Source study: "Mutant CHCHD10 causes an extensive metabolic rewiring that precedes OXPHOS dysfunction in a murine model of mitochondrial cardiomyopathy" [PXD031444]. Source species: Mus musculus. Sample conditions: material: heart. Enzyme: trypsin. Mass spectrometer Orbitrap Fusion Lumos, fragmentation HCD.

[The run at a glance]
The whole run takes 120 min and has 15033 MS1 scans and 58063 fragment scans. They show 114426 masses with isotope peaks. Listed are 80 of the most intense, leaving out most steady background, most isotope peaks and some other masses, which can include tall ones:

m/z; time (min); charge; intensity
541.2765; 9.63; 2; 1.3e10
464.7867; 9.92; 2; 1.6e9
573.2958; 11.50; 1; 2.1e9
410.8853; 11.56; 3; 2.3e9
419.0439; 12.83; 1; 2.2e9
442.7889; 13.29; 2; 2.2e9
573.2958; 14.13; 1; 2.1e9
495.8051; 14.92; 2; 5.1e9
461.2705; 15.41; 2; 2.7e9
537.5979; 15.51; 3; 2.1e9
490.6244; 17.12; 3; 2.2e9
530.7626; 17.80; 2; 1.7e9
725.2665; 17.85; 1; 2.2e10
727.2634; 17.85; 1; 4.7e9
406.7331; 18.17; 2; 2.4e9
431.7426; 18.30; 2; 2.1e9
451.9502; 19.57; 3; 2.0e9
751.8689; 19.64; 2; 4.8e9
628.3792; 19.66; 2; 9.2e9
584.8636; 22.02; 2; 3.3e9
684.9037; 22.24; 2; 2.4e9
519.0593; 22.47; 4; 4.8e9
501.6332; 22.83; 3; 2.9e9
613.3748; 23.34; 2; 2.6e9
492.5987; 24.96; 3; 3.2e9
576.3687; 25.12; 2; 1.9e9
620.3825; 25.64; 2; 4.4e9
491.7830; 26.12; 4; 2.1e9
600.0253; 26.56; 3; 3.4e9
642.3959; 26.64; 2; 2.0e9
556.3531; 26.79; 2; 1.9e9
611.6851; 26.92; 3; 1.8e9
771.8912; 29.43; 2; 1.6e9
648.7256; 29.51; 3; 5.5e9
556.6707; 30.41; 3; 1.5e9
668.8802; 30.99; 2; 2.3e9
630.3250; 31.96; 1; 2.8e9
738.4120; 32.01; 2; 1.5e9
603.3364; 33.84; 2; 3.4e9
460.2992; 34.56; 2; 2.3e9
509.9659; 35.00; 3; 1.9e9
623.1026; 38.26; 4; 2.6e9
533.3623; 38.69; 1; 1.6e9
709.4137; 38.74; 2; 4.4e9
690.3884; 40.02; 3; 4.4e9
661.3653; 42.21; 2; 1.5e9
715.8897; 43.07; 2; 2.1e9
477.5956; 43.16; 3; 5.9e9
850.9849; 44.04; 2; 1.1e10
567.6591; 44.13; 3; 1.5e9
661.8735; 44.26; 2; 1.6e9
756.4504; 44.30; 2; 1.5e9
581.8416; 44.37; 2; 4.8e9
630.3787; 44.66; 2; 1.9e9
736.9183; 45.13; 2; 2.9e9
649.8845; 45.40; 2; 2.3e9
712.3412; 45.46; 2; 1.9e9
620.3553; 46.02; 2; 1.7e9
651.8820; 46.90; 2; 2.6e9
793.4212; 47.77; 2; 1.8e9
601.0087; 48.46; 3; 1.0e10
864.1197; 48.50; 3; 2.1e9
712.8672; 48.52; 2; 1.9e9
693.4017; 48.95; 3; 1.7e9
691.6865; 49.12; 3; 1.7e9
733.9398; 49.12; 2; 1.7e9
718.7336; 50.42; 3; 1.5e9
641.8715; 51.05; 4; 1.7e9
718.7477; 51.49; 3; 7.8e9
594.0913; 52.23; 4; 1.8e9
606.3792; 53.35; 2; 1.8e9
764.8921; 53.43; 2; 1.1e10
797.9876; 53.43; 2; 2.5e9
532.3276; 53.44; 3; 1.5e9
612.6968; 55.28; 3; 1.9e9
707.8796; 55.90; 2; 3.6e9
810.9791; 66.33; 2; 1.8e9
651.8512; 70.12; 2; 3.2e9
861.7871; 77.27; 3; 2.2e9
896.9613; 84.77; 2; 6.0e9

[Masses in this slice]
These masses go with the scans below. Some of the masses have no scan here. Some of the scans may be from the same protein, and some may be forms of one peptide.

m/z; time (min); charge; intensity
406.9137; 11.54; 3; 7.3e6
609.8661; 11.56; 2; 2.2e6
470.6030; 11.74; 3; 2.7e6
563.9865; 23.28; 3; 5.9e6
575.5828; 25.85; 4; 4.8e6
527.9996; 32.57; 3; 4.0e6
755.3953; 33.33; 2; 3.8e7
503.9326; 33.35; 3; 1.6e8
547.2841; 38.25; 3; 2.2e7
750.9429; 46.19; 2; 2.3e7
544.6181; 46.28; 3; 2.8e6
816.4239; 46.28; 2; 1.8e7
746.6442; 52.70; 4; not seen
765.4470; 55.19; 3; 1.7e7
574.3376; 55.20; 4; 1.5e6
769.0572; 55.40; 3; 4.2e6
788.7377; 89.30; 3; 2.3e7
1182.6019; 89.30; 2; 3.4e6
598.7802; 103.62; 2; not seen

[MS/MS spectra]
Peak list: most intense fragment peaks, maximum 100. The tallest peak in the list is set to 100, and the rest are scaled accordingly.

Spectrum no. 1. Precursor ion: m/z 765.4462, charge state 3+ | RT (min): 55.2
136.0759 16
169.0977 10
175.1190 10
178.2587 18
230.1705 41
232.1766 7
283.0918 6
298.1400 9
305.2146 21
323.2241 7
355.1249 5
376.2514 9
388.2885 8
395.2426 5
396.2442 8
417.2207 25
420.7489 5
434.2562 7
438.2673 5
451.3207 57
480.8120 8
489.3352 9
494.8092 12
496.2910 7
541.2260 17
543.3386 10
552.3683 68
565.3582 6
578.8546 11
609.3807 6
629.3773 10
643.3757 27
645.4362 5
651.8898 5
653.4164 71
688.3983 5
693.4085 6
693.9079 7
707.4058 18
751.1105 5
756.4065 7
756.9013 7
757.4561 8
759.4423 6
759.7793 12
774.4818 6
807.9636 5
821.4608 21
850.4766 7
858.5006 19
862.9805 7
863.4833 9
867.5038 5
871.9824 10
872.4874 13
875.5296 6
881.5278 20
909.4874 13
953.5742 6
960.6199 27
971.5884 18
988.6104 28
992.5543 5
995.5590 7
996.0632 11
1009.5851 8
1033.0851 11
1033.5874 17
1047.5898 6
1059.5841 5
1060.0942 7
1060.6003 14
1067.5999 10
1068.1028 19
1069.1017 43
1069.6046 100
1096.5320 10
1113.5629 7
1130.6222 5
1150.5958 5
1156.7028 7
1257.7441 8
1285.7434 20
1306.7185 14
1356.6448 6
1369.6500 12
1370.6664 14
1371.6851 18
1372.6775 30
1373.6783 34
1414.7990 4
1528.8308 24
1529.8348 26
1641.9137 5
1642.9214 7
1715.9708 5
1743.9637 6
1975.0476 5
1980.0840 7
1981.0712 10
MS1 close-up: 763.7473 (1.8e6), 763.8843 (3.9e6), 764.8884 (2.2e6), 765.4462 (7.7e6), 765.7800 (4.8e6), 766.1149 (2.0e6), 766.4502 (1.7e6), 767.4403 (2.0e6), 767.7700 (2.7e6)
Peak assignments: 653.4164: y3+; 552.3683: y2+; 451.3207: y1+; 988.6104: b6+; 643.3757: b9++; 960.6199: a6+; 1529.8348: b11+ 13C; 1528.8308: b11+; 305.2146: tag ion; 821.4608: b12++; 881.5278: y5+; 1285.7434: b9+; 858.5006: b5-NH3+; 971.5884: b6-NH3+; 707.4058: b10++; 541.2260: internal-PAEQD; 1306.7185: y9+; 872.4874: b13++ 13C; 759.7793: precursor-H2O+++ 13C; 494.8092: b6++; 578.8546: b8++; 871.9824: b13++; 543.3386: b7++; 169.0977: internal-PA; 298.1400: internal-PAE; 376.2514: b1+; 489.3352: b2+; 863.4833: b13-H2O++ 13C; 757.4561: b4-NH3+; 1009.5851: y6+; 1257.7441: a9+; 1156.7028: b8+; 496.2910: y6-H2O++; 862.9805: b13-H2O++; 756.9013: b11-NH3++ 13C; 756.4065: b11-NH3++; 323.2241: b3++; 1642.9214: b12+ 13C; 774.4818: b4+; 875.5296: b5+; 759.4423: precursor-H2O+++; 1641.9137: b12+; 438.2673: b5++; 645.4362: b3+; 992.5543: y6-NH3+
Putative peptide: (tmtpro)-ALRETLPAEQDLTTK(tmtpro) [0.99]
Protein: Proteasome subunit alpha type-1 (Psma1, Q9R1P4)

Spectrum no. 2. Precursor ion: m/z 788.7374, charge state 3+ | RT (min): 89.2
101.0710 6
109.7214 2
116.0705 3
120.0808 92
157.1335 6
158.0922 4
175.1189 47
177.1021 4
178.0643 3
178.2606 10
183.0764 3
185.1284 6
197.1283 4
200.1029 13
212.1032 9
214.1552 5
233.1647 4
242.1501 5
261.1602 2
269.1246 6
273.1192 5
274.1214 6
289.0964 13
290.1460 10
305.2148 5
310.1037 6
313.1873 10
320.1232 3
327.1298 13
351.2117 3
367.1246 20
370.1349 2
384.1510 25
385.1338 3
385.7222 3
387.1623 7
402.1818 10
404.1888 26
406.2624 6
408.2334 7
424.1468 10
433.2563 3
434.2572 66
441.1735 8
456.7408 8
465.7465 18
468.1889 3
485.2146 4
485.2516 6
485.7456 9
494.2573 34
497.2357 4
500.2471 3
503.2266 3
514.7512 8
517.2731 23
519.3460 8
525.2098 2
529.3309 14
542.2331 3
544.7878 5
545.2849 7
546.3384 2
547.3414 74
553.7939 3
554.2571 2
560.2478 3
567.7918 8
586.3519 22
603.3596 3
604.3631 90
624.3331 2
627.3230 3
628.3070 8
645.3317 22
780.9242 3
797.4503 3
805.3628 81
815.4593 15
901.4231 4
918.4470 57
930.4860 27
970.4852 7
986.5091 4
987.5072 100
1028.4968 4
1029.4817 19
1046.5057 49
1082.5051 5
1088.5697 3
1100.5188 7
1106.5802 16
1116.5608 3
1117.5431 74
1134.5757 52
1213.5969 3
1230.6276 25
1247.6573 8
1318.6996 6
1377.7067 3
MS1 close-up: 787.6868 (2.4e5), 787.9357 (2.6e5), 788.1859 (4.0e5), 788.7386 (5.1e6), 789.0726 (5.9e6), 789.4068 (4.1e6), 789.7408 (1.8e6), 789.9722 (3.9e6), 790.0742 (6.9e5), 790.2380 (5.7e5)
Peak assignments: 987.5072: b7+; 120.0808: Imm-F; 604.3631: b3+; 805.3628: y6+; 547.3414: b2+; 1117.5431: y9+; 434.2572: b1+; 918.4470: y7+; 1134.5757: b8+; 1046.5057: y8+; 175.1189: y1+; 930.4860: b6+; 404.1888: y3+; 384.1510: internal-GPND; 1230.6276: y10+; 517.2731: y4+; 586.3519: b3-H2O+; 645.3317: y5+; 1029.4817: y8-NH3+; 1106.5802: a8+; 815.4593: b5+; 529.3309: b2-H2O+; 327.1298: internal-PND; 289.0964: internal-C(cam)Q; 200.1029: internal-AQ; 313.1873: internal-LAQ; 290.1460: y2+; 402.1818: internal-QLC(cam); 212.1032: internal-PN; 1247.6573: b9+; 628.3070: y5-NH3+; 514.7512: y8-H2O++; 519.3460: a2+; 1100.5188: y9-NH3+; 387.1623: y3-NH3+; 970.4852: b7-NH3+; 101.0710: Imm-Q; 185.1284: internal-LA; 157.1335: internal-LA-CO; 1318.6996: b10+; 269.1246: internal-GPN; 406.2624: a1+; 274.1214: internal-LC(cam); 305.2148: tag ion; 214.1552: internal-QL-CO; 273.1192: y2-NH3+; 242.1501: internal-QL; 901.4231: y7-NH3+; 1028.4968: y8-H2O+; 233.1647: internal-FL-CO; 158.0922: y1-NH3+; 627.3230: y5-H2O+; 1213.5969: y10-NH3+; 1116.5608: b8-H2O+; 1377.7067: y11+; 320.1232: internal-DGF; 797.4503: b5-H2O+; 500.2471: y4-NH3+; 261.1602: internal-FL
Putative peptide: (tmtpro)-EIGPNDGFLAQLC(cam)QLNDR [0.99]
Protein: Dual specificity protein phosphatase 3 (Dusp3, Q9D7X3)

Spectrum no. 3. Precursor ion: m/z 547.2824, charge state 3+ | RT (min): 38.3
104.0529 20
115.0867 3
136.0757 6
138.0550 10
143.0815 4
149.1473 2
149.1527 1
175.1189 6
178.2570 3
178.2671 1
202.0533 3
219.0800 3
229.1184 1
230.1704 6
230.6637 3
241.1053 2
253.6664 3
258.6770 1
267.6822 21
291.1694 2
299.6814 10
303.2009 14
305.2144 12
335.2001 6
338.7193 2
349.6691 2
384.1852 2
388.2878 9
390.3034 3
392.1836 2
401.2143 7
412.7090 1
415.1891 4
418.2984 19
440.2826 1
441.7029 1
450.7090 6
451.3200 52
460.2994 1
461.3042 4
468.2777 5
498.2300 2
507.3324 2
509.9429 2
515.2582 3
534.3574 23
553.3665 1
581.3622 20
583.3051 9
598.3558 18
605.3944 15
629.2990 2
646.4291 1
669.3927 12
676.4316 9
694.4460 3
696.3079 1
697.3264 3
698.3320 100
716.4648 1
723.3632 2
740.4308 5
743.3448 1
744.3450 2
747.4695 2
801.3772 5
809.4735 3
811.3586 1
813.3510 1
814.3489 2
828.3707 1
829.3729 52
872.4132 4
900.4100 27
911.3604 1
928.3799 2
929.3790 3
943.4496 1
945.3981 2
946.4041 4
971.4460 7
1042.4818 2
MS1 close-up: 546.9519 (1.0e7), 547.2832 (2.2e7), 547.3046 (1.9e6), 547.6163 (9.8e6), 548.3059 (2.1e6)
Peak assignments: 698.3320: b3+; 451.3200: y1+; 829.3729: b4+; 900.4100: b5+; 534.3574: y2-CH4SO+; 267.6822: y2-CH4SO++; 104.0529: Imm-M; 598.3558: y2+; 605.3944: y3-CH4SO+; 303.2009: y3-CH4SO++; 669.3927: y3+; 305.2144: tag ion; 299.6814: y2++; 676.4316: y4-CH4SO+; 583.3051: b2+; 971.4460: b6+; 136.0757: Imm-Y; 335.2001: y3++; 740.4308: y4+; 468.2777: b1+; 801.3772: a4+; 872.4132: a5+; 143.0815: internal-AA; 115.0867: internal-AA-CO; 219.0800: internal-AM(ox); 291.1694: y2-NH3++; 1042.4818: b7+; 747.4695: y5-CH4SO+; 943.4496: a6+; 811.3586: b4-H2O+; 440.2826: a1+
Putative peptide: (tmtpro)-YDDMAAAM(ox)K(tmtpro) [0.99]
Protein: 14-3-3 protein gamma (Ywhag, P61982) (or a close relative)

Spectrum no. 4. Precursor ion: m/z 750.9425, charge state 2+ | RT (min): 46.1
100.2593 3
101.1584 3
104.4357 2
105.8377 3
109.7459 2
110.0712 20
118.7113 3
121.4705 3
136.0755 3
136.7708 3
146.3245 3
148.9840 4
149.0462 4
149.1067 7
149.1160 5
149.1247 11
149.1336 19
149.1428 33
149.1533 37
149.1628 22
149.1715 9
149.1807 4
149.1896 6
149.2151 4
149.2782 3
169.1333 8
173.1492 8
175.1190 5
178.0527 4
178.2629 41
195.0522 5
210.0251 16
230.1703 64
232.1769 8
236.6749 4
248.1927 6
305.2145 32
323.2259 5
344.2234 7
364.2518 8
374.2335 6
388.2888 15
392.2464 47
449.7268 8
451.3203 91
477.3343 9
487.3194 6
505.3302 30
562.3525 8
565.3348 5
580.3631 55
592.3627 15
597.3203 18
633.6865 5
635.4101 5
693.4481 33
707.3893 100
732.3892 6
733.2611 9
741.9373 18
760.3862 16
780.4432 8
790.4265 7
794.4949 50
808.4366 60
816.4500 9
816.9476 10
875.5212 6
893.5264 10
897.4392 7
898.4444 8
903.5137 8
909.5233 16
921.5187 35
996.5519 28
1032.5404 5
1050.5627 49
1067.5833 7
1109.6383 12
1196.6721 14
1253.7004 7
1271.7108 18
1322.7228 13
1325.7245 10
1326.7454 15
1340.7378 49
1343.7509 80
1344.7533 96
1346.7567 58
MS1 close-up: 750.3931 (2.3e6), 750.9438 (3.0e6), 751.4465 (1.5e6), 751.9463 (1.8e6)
Peak assignments: 707.3893: b4+; 451.3203: y1+; 808.4366: b5+; 580.3631: y2+; 794.4949: y4+; 1050.5627: b7+; 392.2464: b1+; 921.5187: b6+; 693.4481: y3+; 305.2145: tag ion; 505.3302: b2+; 996.5519: y6+; 741.9373: precursor-H2O++; 909.5233: y5+; 592.3627: b3+; 1109.6383: y7+; 893.5264: a6+; 477.3343: a2+; 903.5137: b6-H2O+; 364.2518: a1+; 780.4432: a5+; 562.3525: y2-H2O+; 790.4265: b5-H2O+; 487.3194: b2-H2O+
Putative peptide: (tmtpro)-SLSDTIEK(tmtpro) [0.95]
Protein: Dynactin subunit 1 (Dctn1, O08788)

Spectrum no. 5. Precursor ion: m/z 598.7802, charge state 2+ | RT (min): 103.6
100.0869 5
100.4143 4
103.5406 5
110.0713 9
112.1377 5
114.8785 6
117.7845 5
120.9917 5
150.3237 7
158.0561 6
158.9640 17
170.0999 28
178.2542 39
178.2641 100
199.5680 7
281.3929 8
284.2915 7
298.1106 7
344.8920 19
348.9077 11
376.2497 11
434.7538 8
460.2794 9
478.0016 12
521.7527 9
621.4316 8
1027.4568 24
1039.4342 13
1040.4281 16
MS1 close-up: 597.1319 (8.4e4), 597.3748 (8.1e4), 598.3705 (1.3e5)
Peak assignments: -
Putative peptide: no confident match

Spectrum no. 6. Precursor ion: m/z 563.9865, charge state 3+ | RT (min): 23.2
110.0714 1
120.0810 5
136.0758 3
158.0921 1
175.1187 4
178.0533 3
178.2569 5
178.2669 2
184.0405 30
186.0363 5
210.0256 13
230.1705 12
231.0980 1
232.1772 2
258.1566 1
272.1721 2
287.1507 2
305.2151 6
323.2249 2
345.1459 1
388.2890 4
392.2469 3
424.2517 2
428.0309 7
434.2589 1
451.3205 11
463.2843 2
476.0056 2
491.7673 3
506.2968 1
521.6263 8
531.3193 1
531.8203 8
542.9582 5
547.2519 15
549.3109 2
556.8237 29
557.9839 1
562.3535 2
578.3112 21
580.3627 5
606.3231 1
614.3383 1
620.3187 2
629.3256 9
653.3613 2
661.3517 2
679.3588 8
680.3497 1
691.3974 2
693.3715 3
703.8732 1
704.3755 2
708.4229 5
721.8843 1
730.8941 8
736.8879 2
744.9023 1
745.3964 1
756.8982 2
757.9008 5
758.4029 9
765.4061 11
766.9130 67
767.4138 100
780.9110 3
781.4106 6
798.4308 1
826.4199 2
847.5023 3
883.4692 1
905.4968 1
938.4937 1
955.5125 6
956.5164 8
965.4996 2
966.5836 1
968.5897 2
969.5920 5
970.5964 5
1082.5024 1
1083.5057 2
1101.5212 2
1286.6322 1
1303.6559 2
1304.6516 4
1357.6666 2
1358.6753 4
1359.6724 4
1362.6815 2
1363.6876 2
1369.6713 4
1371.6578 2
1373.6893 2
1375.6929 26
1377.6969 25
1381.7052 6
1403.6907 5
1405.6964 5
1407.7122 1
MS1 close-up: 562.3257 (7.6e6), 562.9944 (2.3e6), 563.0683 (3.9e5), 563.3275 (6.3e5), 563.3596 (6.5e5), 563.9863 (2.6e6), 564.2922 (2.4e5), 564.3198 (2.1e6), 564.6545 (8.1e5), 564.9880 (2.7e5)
Peak assignments: 556.8237: y6++; 578.3112: b3+; 451.3205: y1+; 679.3588: b4+; 305.2151: tag ion; 580.3627: y2+; 120.0810: Imm-F; 708.4229: y3+; 491.7673: b6++; 392.2469: b1+; 847.5023: y4-NH3+; 691.3974: y3-NH3+; 826.4199: b5+; 424.2517: y4-NH3++; 620.3187: b8++; 463.2843: b2+; 661.3517: b4-H2O+; 965.4996: b6-NH3+; 562.3535: y2-H2O+; 557.9839: precursor-H2O+++; 614.3383: y7++; 798.4308: a5+; 506.2968: y5++
Putative peptide: (tmtpro)-SADTFRQEK(tmtpro) [0.99]
Protein: Fibulin-1 (Fbln1, Q08879)

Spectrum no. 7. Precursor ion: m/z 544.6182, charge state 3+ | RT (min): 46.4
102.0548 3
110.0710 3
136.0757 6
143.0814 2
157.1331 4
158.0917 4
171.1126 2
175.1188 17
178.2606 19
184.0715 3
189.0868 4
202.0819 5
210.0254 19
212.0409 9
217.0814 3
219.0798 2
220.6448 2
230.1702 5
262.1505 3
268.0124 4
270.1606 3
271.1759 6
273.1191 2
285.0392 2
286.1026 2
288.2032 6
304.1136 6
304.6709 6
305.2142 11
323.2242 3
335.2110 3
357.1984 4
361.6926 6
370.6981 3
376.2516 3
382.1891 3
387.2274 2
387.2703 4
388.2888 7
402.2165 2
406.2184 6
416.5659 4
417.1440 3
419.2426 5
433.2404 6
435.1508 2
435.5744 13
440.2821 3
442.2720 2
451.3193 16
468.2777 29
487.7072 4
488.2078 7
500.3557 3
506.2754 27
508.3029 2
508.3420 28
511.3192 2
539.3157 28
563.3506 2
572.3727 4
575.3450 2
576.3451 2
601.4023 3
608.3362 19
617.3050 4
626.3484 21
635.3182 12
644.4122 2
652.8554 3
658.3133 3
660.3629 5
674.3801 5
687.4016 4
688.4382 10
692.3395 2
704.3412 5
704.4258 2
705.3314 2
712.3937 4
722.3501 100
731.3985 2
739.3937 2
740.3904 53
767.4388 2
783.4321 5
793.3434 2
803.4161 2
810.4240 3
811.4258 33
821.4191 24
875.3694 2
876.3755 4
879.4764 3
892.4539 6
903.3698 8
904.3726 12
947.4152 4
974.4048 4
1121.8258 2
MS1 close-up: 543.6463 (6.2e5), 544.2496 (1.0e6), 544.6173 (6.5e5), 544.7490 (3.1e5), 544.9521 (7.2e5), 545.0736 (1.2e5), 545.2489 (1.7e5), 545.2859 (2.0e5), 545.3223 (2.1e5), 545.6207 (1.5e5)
Peak assignments: 722.3501: y6+; 740.3904: b4+; 811.4258: b5+; 468.2777: b1+; 539.3157: b2+; 506.2754: y4+; 821.4191: y7+; 626.3484: b3+; 608.3362: b3-H2O+; 175.1188: y1+; 635.3182: y5+; 305.2142: tag ion; 304.1136: internal-SES; 271.1759: y2-NH3+; 892.4539: y8+; 288.2032: y2+; 136.0757: Imm-Y; 783.4321: a5+; 419.2426: y3+; 202.0819: internal-SN; 704.3412: y6-H2O+; 617.3050: y5-H2O+; 158.0917: y1-NH3+; 712.3937: a4+; 189.0868: internal-SE-CO; 217.0814: internal-SE; 184.0715: internal-SN-H2O; 102.0548: Imm-E; 440.2821: a1+; 511.3192: a2+; 219.0798: internal-SM; 273.1191: internal-ASN; 402.2165: y3-NH3+; 286.1026: internal-SES-H2O; 171.1126: internal-AV
Putative peptide: (tmtpro)-YASNAVSESMIR [0.99]
Protein: Aspartyl aminopeptidase (Dnpep, Q9Z2W0)
Probable second peptide in the scan: (tmtpro)-HEK(tmtpro)EDGAISTIVLR (4+), giving 387.2703: y3+; 500.3557: y4+; 601.4023: y5+; 688.4382: y6+

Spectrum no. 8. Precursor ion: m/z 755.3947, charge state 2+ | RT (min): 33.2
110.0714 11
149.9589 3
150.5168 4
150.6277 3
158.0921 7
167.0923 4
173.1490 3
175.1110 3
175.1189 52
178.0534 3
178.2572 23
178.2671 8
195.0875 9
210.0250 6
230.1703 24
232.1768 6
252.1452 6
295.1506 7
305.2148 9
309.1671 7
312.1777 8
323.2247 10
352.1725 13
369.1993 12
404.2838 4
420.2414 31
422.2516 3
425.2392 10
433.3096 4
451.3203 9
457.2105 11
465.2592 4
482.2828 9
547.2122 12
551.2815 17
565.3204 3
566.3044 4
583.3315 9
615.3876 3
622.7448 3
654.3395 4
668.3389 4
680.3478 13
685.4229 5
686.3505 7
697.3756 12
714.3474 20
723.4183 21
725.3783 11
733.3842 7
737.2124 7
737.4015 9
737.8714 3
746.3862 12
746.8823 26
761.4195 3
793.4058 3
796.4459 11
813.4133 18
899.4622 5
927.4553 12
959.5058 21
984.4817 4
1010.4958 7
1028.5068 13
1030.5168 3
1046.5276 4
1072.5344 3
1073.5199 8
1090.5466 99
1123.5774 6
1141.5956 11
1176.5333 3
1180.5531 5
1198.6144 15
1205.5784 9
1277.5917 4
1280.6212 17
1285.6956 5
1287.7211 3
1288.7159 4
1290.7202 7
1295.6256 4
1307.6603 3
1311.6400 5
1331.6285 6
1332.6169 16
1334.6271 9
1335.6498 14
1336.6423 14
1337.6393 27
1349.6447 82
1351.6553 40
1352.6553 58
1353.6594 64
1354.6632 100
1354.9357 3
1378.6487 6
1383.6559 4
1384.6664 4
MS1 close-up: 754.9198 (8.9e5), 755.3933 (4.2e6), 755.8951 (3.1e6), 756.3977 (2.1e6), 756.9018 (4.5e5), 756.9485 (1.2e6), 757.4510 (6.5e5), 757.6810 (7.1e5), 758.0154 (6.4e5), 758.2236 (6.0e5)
Peak assignments: 1090.5466: y9+; 175.1189: y1+; 420.2414: b1+; 746.8823: precursor-NH3++; 959.5058: y8+; 714.3474: b3+; 813.4133: b4+; 551.2815: b2+; 1198.6144: b8+; 680.3478: y6-NH3+; 352.1725: y3-NH3+; 1028.5068: b6+; 697.3756: y6+; 927.4553: b5+; 369.1993: y3+; 746.3862: precursor-H2O++; 1141.5956: b7+; 796.4459: y7+; 110.0714: Imm-H; 482.2828: y4+; 583.3315: y5+; 305.2148: tag ion; 312.1777: y2+; 1073.5199: y9-NH3+; 686.3505: a3+; 1010.4958: b6-H2O+; 158.0921: y1-NH3+; 295.1506: y2-NH3+; 1123.5774: b7-H2O+; 899.4622: a5+; 566.3044: y5-NH3+; 465.2592: y4-NH3+; 668.3389: b9++; 565.3204: y5-H2O+; 1072.5344: y9-H2O+
Putative peptide: (tmtpro)-DMYVNTIGHR [0.99]
Protein: Enoyl-CoA delta isomerase 1, mitochondrial (Eci1, P42125)

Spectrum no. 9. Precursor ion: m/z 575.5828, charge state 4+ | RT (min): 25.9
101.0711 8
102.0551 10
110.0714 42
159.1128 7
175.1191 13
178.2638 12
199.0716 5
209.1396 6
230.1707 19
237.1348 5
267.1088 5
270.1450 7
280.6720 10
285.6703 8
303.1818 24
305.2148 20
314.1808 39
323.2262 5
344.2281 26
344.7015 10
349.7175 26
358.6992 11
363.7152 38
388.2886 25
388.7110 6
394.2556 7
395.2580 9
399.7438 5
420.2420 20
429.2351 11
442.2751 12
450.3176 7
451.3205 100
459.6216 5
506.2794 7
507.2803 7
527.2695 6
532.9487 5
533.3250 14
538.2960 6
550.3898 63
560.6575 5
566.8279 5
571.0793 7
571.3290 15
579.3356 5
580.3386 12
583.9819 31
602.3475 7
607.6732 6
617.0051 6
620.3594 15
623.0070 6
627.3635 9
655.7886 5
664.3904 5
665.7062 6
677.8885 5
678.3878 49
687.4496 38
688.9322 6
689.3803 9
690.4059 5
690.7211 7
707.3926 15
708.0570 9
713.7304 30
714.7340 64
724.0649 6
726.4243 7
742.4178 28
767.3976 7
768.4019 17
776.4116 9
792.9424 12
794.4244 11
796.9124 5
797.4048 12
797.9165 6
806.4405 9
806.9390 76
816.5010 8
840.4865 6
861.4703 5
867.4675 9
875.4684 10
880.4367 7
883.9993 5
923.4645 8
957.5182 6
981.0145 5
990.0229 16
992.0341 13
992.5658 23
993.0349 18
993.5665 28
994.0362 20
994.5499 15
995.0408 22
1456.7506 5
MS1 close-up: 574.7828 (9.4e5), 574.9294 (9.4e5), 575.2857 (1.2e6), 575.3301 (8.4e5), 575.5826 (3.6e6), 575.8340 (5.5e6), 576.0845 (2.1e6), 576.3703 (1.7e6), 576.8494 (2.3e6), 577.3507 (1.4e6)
Peak assignments: 451.3205: y1+; 806.9390: b9++; 550.3898: y2+; 678.3878: b7++; 110.0714: Imm-H; 687.4496: y3+; 583.9819: b10+++; 742.4178: b8++; 344.2281: y3++; 420.2420: b1+; 305.2148: tag ion; 571.3290: precursor-NH3++++; 620.3594: b3+; 707.3926: b4+; 533.3250: b2+; 794.4244: b5+; 875.4684: b10++; 102.0551: Imm-E; 627.3635: y11+++; 776.4116: b5-H2O+; 689.3803: b4-H2O+; 923.4645: b6+; 101.0711: Imm-Q; 571.0793: precursor-H2O++++; 602.3475: b3-H2O+; 688.9322: y6++; 840.4865: y9++; 617.0051: b11+++; 209.1396: internal-HV-CO; 459.6216: y6+++; 399.7438: y4-H2O++; 237.1348: internal-HV; 560.6575: y9+++; 883.9993: y10++; 267.1088: internal-EH
Putative peptide: (tmtpro)-DLSSSEK(tmtpro)QEHVK(tmtpro) [0.99]
Protein: Dynactin subunit 1 (Dctn1, O08788)

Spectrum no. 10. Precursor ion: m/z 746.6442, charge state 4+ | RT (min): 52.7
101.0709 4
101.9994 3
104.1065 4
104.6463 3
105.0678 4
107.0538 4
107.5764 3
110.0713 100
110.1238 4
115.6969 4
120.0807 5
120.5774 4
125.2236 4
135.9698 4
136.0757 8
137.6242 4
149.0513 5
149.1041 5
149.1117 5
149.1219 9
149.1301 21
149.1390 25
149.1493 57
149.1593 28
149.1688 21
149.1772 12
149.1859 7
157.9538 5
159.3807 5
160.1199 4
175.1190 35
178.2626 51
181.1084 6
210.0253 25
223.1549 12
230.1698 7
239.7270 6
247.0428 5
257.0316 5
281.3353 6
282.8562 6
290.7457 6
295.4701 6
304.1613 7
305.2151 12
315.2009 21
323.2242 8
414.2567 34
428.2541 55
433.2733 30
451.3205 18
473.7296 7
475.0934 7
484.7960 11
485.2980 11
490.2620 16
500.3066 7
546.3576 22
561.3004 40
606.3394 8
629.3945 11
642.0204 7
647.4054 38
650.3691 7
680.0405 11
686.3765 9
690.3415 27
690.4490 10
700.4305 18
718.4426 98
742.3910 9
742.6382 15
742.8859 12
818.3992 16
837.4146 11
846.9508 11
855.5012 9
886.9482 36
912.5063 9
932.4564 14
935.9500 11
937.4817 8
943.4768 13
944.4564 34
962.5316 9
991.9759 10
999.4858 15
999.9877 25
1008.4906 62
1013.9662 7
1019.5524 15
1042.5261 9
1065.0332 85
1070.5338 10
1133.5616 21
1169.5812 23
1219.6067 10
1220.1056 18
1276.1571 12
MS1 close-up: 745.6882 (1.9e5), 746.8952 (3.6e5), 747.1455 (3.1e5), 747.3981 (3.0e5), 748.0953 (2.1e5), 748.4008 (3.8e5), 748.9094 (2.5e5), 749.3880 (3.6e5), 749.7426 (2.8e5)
Peak assignments: 110.0713: Imm-H; 718.4426: b4+; 1065.0332: y18++; 1008.4906: y17++; 428.2541: b5++; 561.3004: y5+; 647.4054: b3+; 886.9482: y15++; 175.1190: y1+; 944.4564: y16++; 433.2733: b1+; 690.3415: y6+; 999.9877: y17-H2O++ 13C; 546.3576: b2+; 1133.5616: y19++; 700.4305: b4-H2O+; 1220.1056: y21++ 13C; 490.2620: y4+; 818.3992: y7+; 999.4858: y17-H2O++; 1019.5524: b15++; 742.6382: precursor-NH3++++ 13C; 742.8859: precursor-NH3++++ 13C2; 1276.1571: y22++; 305.2151: tag ion; 629.3945: b3-H2O+; 935.9500: y16-NH3++; 837.4146: y14++; 846.9508: b12-NH3++; 485.2980: b6++ 13C; 484.7960: b6++; 680.0405: b15+++; 690.4490: a4+; 1219.6067: y21++; 742.3910: precursor-NH3++++; 855.5012: b5+; 962.5316: b14++; 606.3394: b8++; 642.0204: b14+++; 473.7296: y8++; 304.1613: y2+; 101.0709: Imm-Q
Putative peptide: (tmtpro)-QLTAHLQDVNRELTNQQEASVER [0.99]
Protein: Dynactin subunit 1 (Dctn1, O08788)

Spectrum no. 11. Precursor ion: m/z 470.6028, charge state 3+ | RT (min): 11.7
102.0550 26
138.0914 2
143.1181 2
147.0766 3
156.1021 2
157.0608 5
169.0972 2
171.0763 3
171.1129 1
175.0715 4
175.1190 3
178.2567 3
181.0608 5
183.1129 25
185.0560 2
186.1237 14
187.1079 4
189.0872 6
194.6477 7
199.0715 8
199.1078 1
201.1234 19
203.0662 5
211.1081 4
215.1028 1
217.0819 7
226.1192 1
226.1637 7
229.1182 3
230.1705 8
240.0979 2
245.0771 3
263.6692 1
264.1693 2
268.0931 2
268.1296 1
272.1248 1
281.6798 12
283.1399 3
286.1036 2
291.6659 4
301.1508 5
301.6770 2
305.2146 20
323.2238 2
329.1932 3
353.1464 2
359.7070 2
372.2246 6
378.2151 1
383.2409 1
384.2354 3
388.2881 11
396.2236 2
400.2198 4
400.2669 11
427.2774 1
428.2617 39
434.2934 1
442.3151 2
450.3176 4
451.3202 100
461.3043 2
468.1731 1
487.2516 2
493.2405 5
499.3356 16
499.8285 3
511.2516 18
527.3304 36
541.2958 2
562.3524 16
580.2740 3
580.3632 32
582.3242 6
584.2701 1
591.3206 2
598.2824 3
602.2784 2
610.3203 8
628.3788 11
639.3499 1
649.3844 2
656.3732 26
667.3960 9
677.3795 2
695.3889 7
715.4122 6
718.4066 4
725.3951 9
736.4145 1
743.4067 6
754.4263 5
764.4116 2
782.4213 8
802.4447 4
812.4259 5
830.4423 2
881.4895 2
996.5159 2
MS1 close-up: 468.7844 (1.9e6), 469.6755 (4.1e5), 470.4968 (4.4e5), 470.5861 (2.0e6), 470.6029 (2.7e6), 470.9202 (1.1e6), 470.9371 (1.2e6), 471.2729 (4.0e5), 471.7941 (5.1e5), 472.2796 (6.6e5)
Peak assignments: 451.3202: y1+; 428.2617: b4+; 527.3304: b5+; 580.3632: y2+; 656.3732: b6+; 102.0550: Imm-E; 183.1129: internal-TV-H2O; 305.2146: tag ion; 201.1234: internal-TV; 499.3356: a5+; 562.3524: y2-H2O+; 281.6798: y2-H2O++; 628.3788: a6+; 400.2669: a4+; 725.3951: b7-H2O+; 667.3960: y3+; 199.0715: internal-ES-H2O; 217.0819: internal-ES; 226.1637: y1++; 189.0872: internal-ES-CO; 743.4067: b7+; 715.4122: a7+; 812.4259: b8-H2O+; 157.0608: internal-SS-H2O; 754.4263: y4+; 211.1081: internal-VE-H2O; 175.0715: internal-SS; 802.4447: a8+; 329.1932: b3+; 229.1182: internal-VE; 147.0766: internal-SS-CO; 830.4423: b8+; 649.3844: y3-H2O+; 264.1693: b5++; 434.2934: y1-NH3+; 736.4145: y4-H2O+; 639.3499: b6-NH3+
Putative peptide: RATVVESSEK(tmtpro) [0.99]
Protein: 14-3-3 protein gamma (Ywhag, P61982)

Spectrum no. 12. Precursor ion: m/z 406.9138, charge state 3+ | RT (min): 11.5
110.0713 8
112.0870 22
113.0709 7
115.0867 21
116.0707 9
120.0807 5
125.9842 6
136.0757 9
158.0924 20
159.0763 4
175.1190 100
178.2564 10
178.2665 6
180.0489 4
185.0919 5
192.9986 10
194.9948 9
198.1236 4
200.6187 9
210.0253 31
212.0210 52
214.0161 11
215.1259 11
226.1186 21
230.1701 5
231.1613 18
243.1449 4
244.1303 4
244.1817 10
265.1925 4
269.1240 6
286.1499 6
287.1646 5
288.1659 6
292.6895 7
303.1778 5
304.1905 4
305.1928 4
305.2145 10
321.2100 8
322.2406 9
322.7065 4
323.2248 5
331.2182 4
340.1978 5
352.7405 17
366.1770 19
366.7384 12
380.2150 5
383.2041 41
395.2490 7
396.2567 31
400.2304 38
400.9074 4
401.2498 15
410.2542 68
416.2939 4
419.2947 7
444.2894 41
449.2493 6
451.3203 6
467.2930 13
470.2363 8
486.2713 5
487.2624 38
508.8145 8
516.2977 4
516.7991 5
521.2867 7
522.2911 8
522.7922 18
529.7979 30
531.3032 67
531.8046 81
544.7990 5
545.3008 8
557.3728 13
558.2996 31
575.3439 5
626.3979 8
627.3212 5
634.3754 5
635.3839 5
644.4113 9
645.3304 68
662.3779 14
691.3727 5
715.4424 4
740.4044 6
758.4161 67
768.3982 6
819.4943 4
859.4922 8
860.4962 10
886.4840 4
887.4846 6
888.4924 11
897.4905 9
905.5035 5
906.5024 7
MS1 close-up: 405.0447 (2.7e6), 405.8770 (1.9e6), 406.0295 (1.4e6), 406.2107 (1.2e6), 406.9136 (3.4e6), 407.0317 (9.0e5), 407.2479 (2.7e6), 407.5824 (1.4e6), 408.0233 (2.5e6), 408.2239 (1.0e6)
Peak assignments: 175.1190: y1+; 645.3304: y6+; 410.2542: b5++; 758.4161: y7+; 383.2041: y3-NH3+; 400.2304: y3+; 487.2624: y4+; 558.2996: y5+; 112.0870: Imm-R-NH3; 226.1186: internal-PQ; 158.0924: y1-NH3+; 231.1613: b1++; 401.2498: b5-H2O++; 557.3728: b2-NH3+; 366.7384: b4++; 305.2145: tag ion; 644.4113: b3-NH3+; 200.6187: y3++; 470.2363: y4-NH3+; 286.1499: y2-NH3+; 740.4044: y7-H2O+; 627.3212: y6-H2O+; 303.1778: y2+; 185.0919: internal-SP; 715.4424: b4-NH3+; 331.2182: b3++; 159.0763: internal-SA; 400.9074: precursor-H2O+++; 322.7065: b3-NH3++; 198.1236: internal-PQ-CO; 819.4943: b5+
Putative peptide: (tmtpro)-RISASPQR [0.99]
Protein: Aspartyl aminopeptidase (Dnpep, Q9Z2W0)

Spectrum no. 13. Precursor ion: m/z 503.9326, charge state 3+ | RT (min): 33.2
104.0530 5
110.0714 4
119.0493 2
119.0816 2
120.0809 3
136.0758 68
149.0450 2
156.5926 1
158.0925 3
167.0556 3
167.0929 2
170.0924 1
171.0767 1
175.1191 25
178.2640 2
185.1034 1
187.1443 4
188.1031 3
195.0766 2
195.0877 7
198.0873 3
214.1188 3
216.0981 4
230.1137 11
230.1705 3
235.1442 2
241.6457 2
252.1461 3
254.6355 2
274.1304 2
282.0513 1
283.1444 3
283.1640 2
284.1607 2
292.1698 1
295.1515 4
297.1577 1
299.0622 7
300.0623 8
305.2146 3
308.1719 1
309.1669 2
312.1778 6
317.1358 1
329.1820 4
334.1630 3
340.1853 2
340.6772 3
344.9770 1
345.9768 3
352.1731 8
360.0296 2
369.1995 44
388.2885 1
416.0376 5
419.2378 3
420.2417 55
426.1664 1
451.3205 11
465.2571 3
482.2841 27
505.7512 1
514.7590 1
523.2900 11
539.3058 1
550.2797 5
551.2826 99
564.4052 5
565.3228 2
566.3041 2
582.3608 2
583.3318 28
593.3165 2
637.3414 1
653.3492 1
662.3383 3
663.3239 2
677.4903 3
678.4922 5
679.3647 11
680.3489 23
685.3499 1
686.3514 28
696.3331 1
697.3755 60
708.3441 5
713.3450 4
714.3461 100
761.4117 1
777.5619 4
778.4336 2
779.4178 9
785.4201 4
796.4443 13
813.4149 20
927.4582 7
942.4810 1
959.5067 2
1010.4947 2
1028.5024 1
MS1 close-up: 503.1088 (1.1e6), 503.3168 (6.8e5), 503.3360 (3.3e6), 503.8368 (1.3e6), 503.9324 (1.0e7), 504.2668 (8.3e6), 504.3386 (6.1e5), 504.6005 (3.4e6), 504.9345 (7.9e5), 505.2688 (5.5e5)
Same neutral mass as scan 8, in a different charge state and at about the same time. Shared peaks include scan 8's y1+, y2+, y3+, y4+, y5+, y6+, y7+ and y8+.
Peak assignments: 714.3461: b3+; 551.2826: b2+; 136.0758: Imm-Y; 697.3755: y6+; 420.2417: b1+; 369.1995: y3+; 686.3514: a3+; 583.3318: y5+; 482.2841: y4+; 175.1191: y1+; 680.3489: y6-NH3+; 813.4149: b4+; 796.4443: y7+; 523.2900: a2+; 679.3647: y6-H2O+; 779.4178: y7-NH3+; 352.1731: y3-NH3+; 927.4582: b5+; 195.0877: internal-GH; 312.1778: y2+; 104.0530: Imm-M; 295.1515: y2-NH3+; 329.1820: internal-NTI; 785.4201: a4+; 110.0714: Imm-H; 216.0981: internal-NT; 214.1188: internal-VN; 188.1031: internal-NT-CO; 198.0873: internal-NT-H2O; 465.2571: y4-NH3+; 340.6772: y6-NH3++; 158.0925: y1-NH3+; 305.2146: tag ion; 1010.4947: b6-H2O+; 778.4336: y7-H2O+; 565.3228: y5-H2O+; 340.1853: y6-H2O++; 283.1640: y5-H2O++; 167.0929: internal-GH-CO; 959.5067: y8+; 566.3041: y5-NH3+; 241.6457: y4++; 156.5926: y2++; 292.1698: y5++; 696.3331: b3-H2O+; 308.1719: internal-IGH; 1028.5024: b6+; 942.4810: y8-NH3+; 185.1034: y3++
Putative peptide: (tmtpro)-DMYVNTIGHR [0.99]
Protein: Enoyl-CoA delta isomerase 1, mitochondrial (Eci1, P42125)

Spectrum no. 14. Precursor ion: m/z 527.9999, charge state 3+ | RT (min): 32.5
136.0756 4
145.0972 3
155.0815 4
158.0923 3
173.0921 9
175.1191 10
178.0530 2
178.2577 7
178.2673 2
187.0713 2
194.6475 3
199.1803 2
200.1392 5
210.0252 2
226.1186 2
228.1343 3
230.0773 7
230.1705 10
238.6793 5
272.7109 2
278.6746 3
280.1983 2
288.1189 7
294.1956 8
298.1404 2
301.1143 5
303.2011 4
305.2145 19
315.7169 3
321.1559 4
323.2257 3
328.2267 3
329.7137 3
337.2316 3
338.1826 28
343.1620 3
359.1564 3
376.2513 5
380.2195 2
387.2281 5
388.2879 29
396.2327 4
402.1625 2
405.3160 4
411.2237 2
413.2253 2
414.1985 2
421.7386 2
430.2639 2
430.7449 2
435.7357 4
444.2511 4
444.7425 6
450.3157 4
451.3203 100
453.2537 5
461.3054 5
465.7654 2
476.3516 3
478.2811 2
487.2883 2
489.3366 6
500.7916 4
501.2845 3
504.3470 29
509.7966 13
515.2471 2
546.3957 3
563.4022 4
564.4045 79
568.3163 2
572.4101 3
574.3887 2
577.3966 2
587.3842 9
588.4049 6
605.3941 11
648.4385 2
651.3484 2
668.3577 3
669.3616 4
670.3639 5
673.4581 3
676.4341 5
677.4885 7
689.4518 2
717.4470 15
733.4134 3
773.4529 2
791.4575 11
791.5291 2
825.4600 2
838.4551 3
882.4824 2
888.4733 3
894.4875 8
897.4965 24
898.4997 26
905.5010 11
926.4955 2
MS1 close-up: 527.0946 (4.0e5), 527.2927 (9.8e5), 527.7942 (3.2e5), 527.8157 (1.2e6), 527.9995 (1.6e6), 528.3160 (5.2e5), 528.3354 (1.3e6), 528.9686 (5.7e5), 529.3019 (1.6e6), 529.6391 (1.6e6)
Peak assignments: 451.3203: y1+; 564.4045: y2+; 504.3470: b2+; 305.2145: tag ion; 509.7966: b7++; 605.3941: b3+; 905.5010: b6+; 791.4575: b5+; 587.3842: b3-H2O+; 173.0921: internal-AT; 294.1956: b3-H2O++; 230.0773: internal-DN; 677.4885: y3+; 288.1189: internal-TAD; 444.7425: b6-NH3++; 676.4341: b4+; 453.2537: b6++; 301.1143: internal-ADN; 387.2281: b5-H2O++; 200.1392: internal-NL-CO; 303.2011: b3++; 444.2511: b6-H2O++; 405.3160: a1+; 500.7916: b7-H2O++; 155.0815: internal-AT-H2O; 396.2327: b5++; 145.0972: internal-AT-CO; 501.2845: b7-NH3++; 343.1620: internal-DNL; 888.4733: b6-NH3+; 228.1343: internal-NL; 359.1564: internal-ATAD; 476.3516: a2+; 329.7137: b4-H2O++; 546.3957: y2-H2O+; 402.1625: internal-TADN; 414.1985: internal-ADNL; 773.4529: b5-H2O+; 187.0713: internal-AD; 577.3966: a3+; 648.4385: a4+; 791.5291: y4+
Putative peptide: K(tmtpro)ATADNLIK(tmtpro) [0.80]; (tmtpro)-KATADNLIK(tmtpro) [0.10]
Same sequence; the site is what is uncertain.
Protein: Enoyl-CoA delta isomerase 1, mitochondrial (Eci1, P42125)

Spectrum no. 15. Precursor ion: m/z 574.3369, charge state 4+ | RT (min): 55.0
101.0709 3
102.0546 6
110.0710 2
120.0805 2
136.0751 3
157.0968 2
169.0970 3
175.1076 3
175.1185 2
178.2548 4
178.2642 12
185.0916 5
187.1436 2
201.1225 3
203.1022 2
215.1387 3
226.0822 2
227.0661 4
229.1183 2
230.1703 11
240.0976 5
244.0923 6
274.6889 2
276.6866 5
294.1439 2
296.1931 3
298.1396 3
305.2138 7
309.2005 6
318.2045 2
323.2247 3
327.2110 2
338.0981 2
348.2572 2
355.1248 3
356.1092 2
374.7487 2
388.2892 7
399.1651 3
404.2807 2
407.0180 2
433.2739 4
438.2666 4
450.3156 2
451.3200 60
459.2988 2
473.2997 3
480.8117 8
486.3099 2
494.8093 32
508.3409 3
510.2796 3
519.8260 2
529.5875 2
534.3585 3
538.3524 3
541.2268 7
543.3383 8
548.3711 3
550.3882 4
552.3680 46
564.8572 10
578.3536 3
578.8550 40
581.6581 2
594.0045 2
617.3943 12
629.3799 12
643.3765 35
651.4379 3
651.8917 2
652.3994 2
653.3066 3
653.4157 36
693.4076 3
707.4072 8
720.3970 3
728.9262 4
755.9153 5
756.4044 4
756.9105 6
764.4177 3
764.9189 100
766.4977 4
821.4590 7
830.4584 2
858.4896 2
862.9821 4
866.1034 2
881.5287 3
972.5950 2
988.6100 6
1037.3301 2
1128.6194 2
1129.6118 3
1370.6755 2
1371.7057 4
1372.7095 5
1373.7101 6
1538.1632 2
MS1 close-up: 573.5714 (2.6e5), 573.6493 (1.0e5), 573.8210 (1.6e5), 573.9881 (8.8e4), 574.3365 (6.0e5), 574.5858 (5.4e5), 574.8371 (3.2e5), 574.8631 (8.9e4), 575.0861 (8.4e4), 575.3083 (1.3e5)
The same neutral mass as scan 1, in a different charge state and at about the same time. The peaks in common include that scan's b8++, b9++, b10++, b12++, y1+, y2+, y3+ and y5+.
Peak assignments: 764.9189: b11++; 451.3200: y1+; 552.3680: y2+; 578.8550: b8++; 653.4157: y3+; 643.3765: b9++; 494.8093: b6++; 707.4072: b10++; 543.3383: b7++; 821.4590: b12++; 541.2268: internal-PAEQD; 305.2138: tag ion; 244.0923: internal-QD; 756.9105: b11-NH3++ 13C; 102.0546: Imm-E; 988.6100: b6+; 276.6866: y2++; 185.0916: internal-TT-H2O; 755.9153: b11-H2O++; 438.2666: b5++; 862.9821: b13-H2O++; 756.4044: b11-NH3++; 766.4977: y4+; 534.3585: y2-H2O+; 298.1396: internal-PAE; 169.0970: internal-PA; 323.2247: b3++; 201.1225: internal-DL-CO; 215.1387: internal-TL; 175.1076: internal-TT-CO; 881.5287: y5+; 101.0709: Imm-Q; 229.1183: internal-DL; 348.2572: a1+; 374.7487: y4-H2O++; 203.1022: internal-TT; 318.2045: y3-H2O++; 187.1436: internal-TL-CO; 327.2110: y3++
Putative peptide: (tmtpro)-ALRETLPAEQDLTTK(tmtpro) [0.99]
Protein: Proteasome subunit alpha type-1 (Psma1, Q9R1P4)

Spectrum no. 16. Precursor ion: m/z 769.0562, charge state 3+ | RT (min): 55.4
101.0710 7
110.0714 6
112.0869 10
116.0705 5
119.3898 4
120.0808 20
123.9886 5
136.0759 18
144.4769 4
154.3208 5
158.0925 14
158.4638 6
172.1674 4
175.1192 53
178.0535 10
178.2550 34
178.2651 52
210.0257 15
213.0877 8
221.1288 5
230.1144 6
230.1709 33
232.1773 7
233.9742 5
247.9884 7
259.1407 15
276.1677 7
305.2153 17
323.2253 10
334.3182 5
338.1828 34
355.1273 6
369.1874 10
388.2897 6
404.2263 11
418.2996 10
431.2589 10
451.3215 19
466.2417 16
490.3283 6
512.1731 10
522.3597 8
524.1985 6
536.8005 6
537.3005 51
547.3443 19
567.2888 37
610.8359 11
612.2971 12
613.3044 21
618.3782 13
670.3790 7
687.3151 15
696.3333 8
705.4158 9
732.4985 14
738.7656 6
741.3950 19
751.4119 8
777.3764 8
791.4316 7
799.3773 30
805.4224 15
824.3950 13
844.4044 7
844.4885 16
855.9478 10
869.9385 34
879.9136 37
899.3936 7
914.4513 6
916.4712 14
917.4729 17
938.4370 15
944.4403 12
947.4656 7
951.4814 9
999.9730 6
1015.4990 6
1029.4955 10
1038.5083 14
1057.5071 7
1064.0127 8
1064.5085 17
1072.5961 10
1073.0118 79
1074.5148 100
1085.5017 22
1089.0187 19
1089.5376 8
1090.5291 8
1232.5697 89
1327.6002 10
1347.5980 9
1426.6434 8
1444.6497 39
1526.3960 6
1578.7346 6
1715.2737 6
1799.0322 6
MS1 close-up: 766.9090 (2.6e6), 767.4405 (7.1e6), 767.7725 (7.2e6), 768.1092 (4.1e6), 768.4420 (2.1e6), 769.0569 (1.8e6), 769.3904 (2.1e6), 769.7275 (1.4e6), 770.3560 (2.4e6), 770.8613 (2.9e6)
Peak assignments: 1232.5697: y9+; 175.1192: y1+; 537.3005: b7++; 1444.6497: y11+; 567.2888: y4+; 879.9136: y14++; 869.9385: b12++; 1085.5017: y8+; 120.0808: Imm-F; 547.3443: b2+; 741.3950: b10++; 136.0759: Imm-Y; 305.2153: tag ion; 844.4885: b5-NH3+; 938.4370: y7+; 805.4224: b11++; 259.1407: y2-NH3+; 158.0925: y1-NH3+; 824.3950: y6+; 618.3782: b3+; 944.4403: y15++; 610.8359: b8++; 404.2263: y3+; 369.1874: internal-RPD; 418.2996: b1+; 112.0869: Imm-R-NH3; 431.2589: b5++; 951.4814: b13++; 705.4158: b4+; 1347.5980: y10+; 696.3333: y5+; 1426.6434: y11-H2O+; 213.0877: internal-PD; 844.4044: y13++; 101.0710: Imm-Q; 276.1677: y2+; 1057.5071: b15-NH3++; 1015.4990: b14++; 230.1144: internal-QT
Putative peptide: (tmtpro)-LEASRPDFFNQEYQTR [0.99]
Protein: Cytosolic iron-sulfur assembly component 3 (Ciao3, Q7TMW6)

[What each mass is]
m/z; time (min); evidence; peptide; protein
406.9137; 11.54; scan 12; (tmtpro)-RISASPQR; Dnpep
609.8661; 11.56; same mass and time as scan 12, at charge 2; (tmtpro)-RISASPQR; Dnpep
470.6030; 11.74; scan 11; RATVVESSEK(tmtpro); Ywhag
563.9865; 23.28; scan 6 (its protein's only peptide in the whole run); (tmtpro)-SADTFRQEK(tmtpro); Fbln1 (rests on one peptide)
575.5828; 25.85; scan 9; (tmtpro)-DLSSSEK(tmtpro)QEHVK(tmtpro); Dctn1
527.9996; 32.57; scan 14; K(tmtpro)ATADNLIK(tmtpro) (site uncertain); Eci1
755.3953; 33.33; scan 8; (tmtpro)-DMYVNTIGHR; Eci1
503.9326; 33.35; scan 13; (tmtpro)-DMYVNTIGHR; Eci1
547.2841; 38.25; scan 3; (tmtpro)-YDDMAAAM(ox)K(tmtpro); Ywhag (or a close relative)
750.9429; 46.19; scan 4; (tmtpro)-SLSDTIEK(tmtpro); Dctn1
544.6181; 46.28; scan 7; (tmtpro)-YASNAVSESMIR; Dnpep
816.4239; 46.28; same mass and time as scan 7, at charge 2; (tmtpro)-YASNAVSESMIR; Dnpep
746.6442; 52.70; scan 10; (tmtpro)-QLTAHLQDVNRELTNQQEASVER; Dctn1
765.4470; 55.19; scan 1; (tmtpro)-ALRETLPAEQDLTTK(tmtpro); Psma1
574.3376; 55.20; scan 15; (tmtpro)-ALRETLPAEQDLTTK(tmtpro); Psma1
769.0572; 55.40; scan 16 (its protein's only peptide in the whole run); (tmtpro)-LEASRPDFFNQEYQTR; Ciao3 (rests on one peptide)
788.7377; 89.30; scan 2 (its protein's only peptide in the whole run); (tmtpro)-EIGPNDGFLAQLC(cam)QLNDR; Dusp3 (rests on one peptide)
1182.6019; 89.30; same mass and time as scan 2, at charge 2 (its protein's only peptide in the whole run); (tmtpro)-EIGPNDGFLAQLC(cam)QLNDR; Dusp3 (rests on one peptide)
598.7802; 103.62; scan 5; no label; -

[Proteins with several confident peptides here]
- Scans 3 and 11: 2 peptides of 14-3-3 protein gamma (Ywhag, P61982). These scans cover residues 20-28 and 143-152 of its 247 residues. 1 of the peptides could also come from a close relative.
- Scans 4, 9 and 10: 3 peptides of Dynactin subunit 1 (Dctn1, O08788). These scans cover residues 379-390, 522-544 and 1197-1204 of its 1281 residues.
- Scans 7 and 12: 2 peptides of Aspartyl aminopeptidase (Dnpep, Q9Z2W0). These scans cover residues 320-327 and 379-390 of its 473 residues.
- Scans 8, 13 and 14: 2 peptides of Enoyl-CoA delta isomerase 1, mitochondrial (Eci1, P42125). These scans cover residues 178-187 and 247-255 of its 289 residues.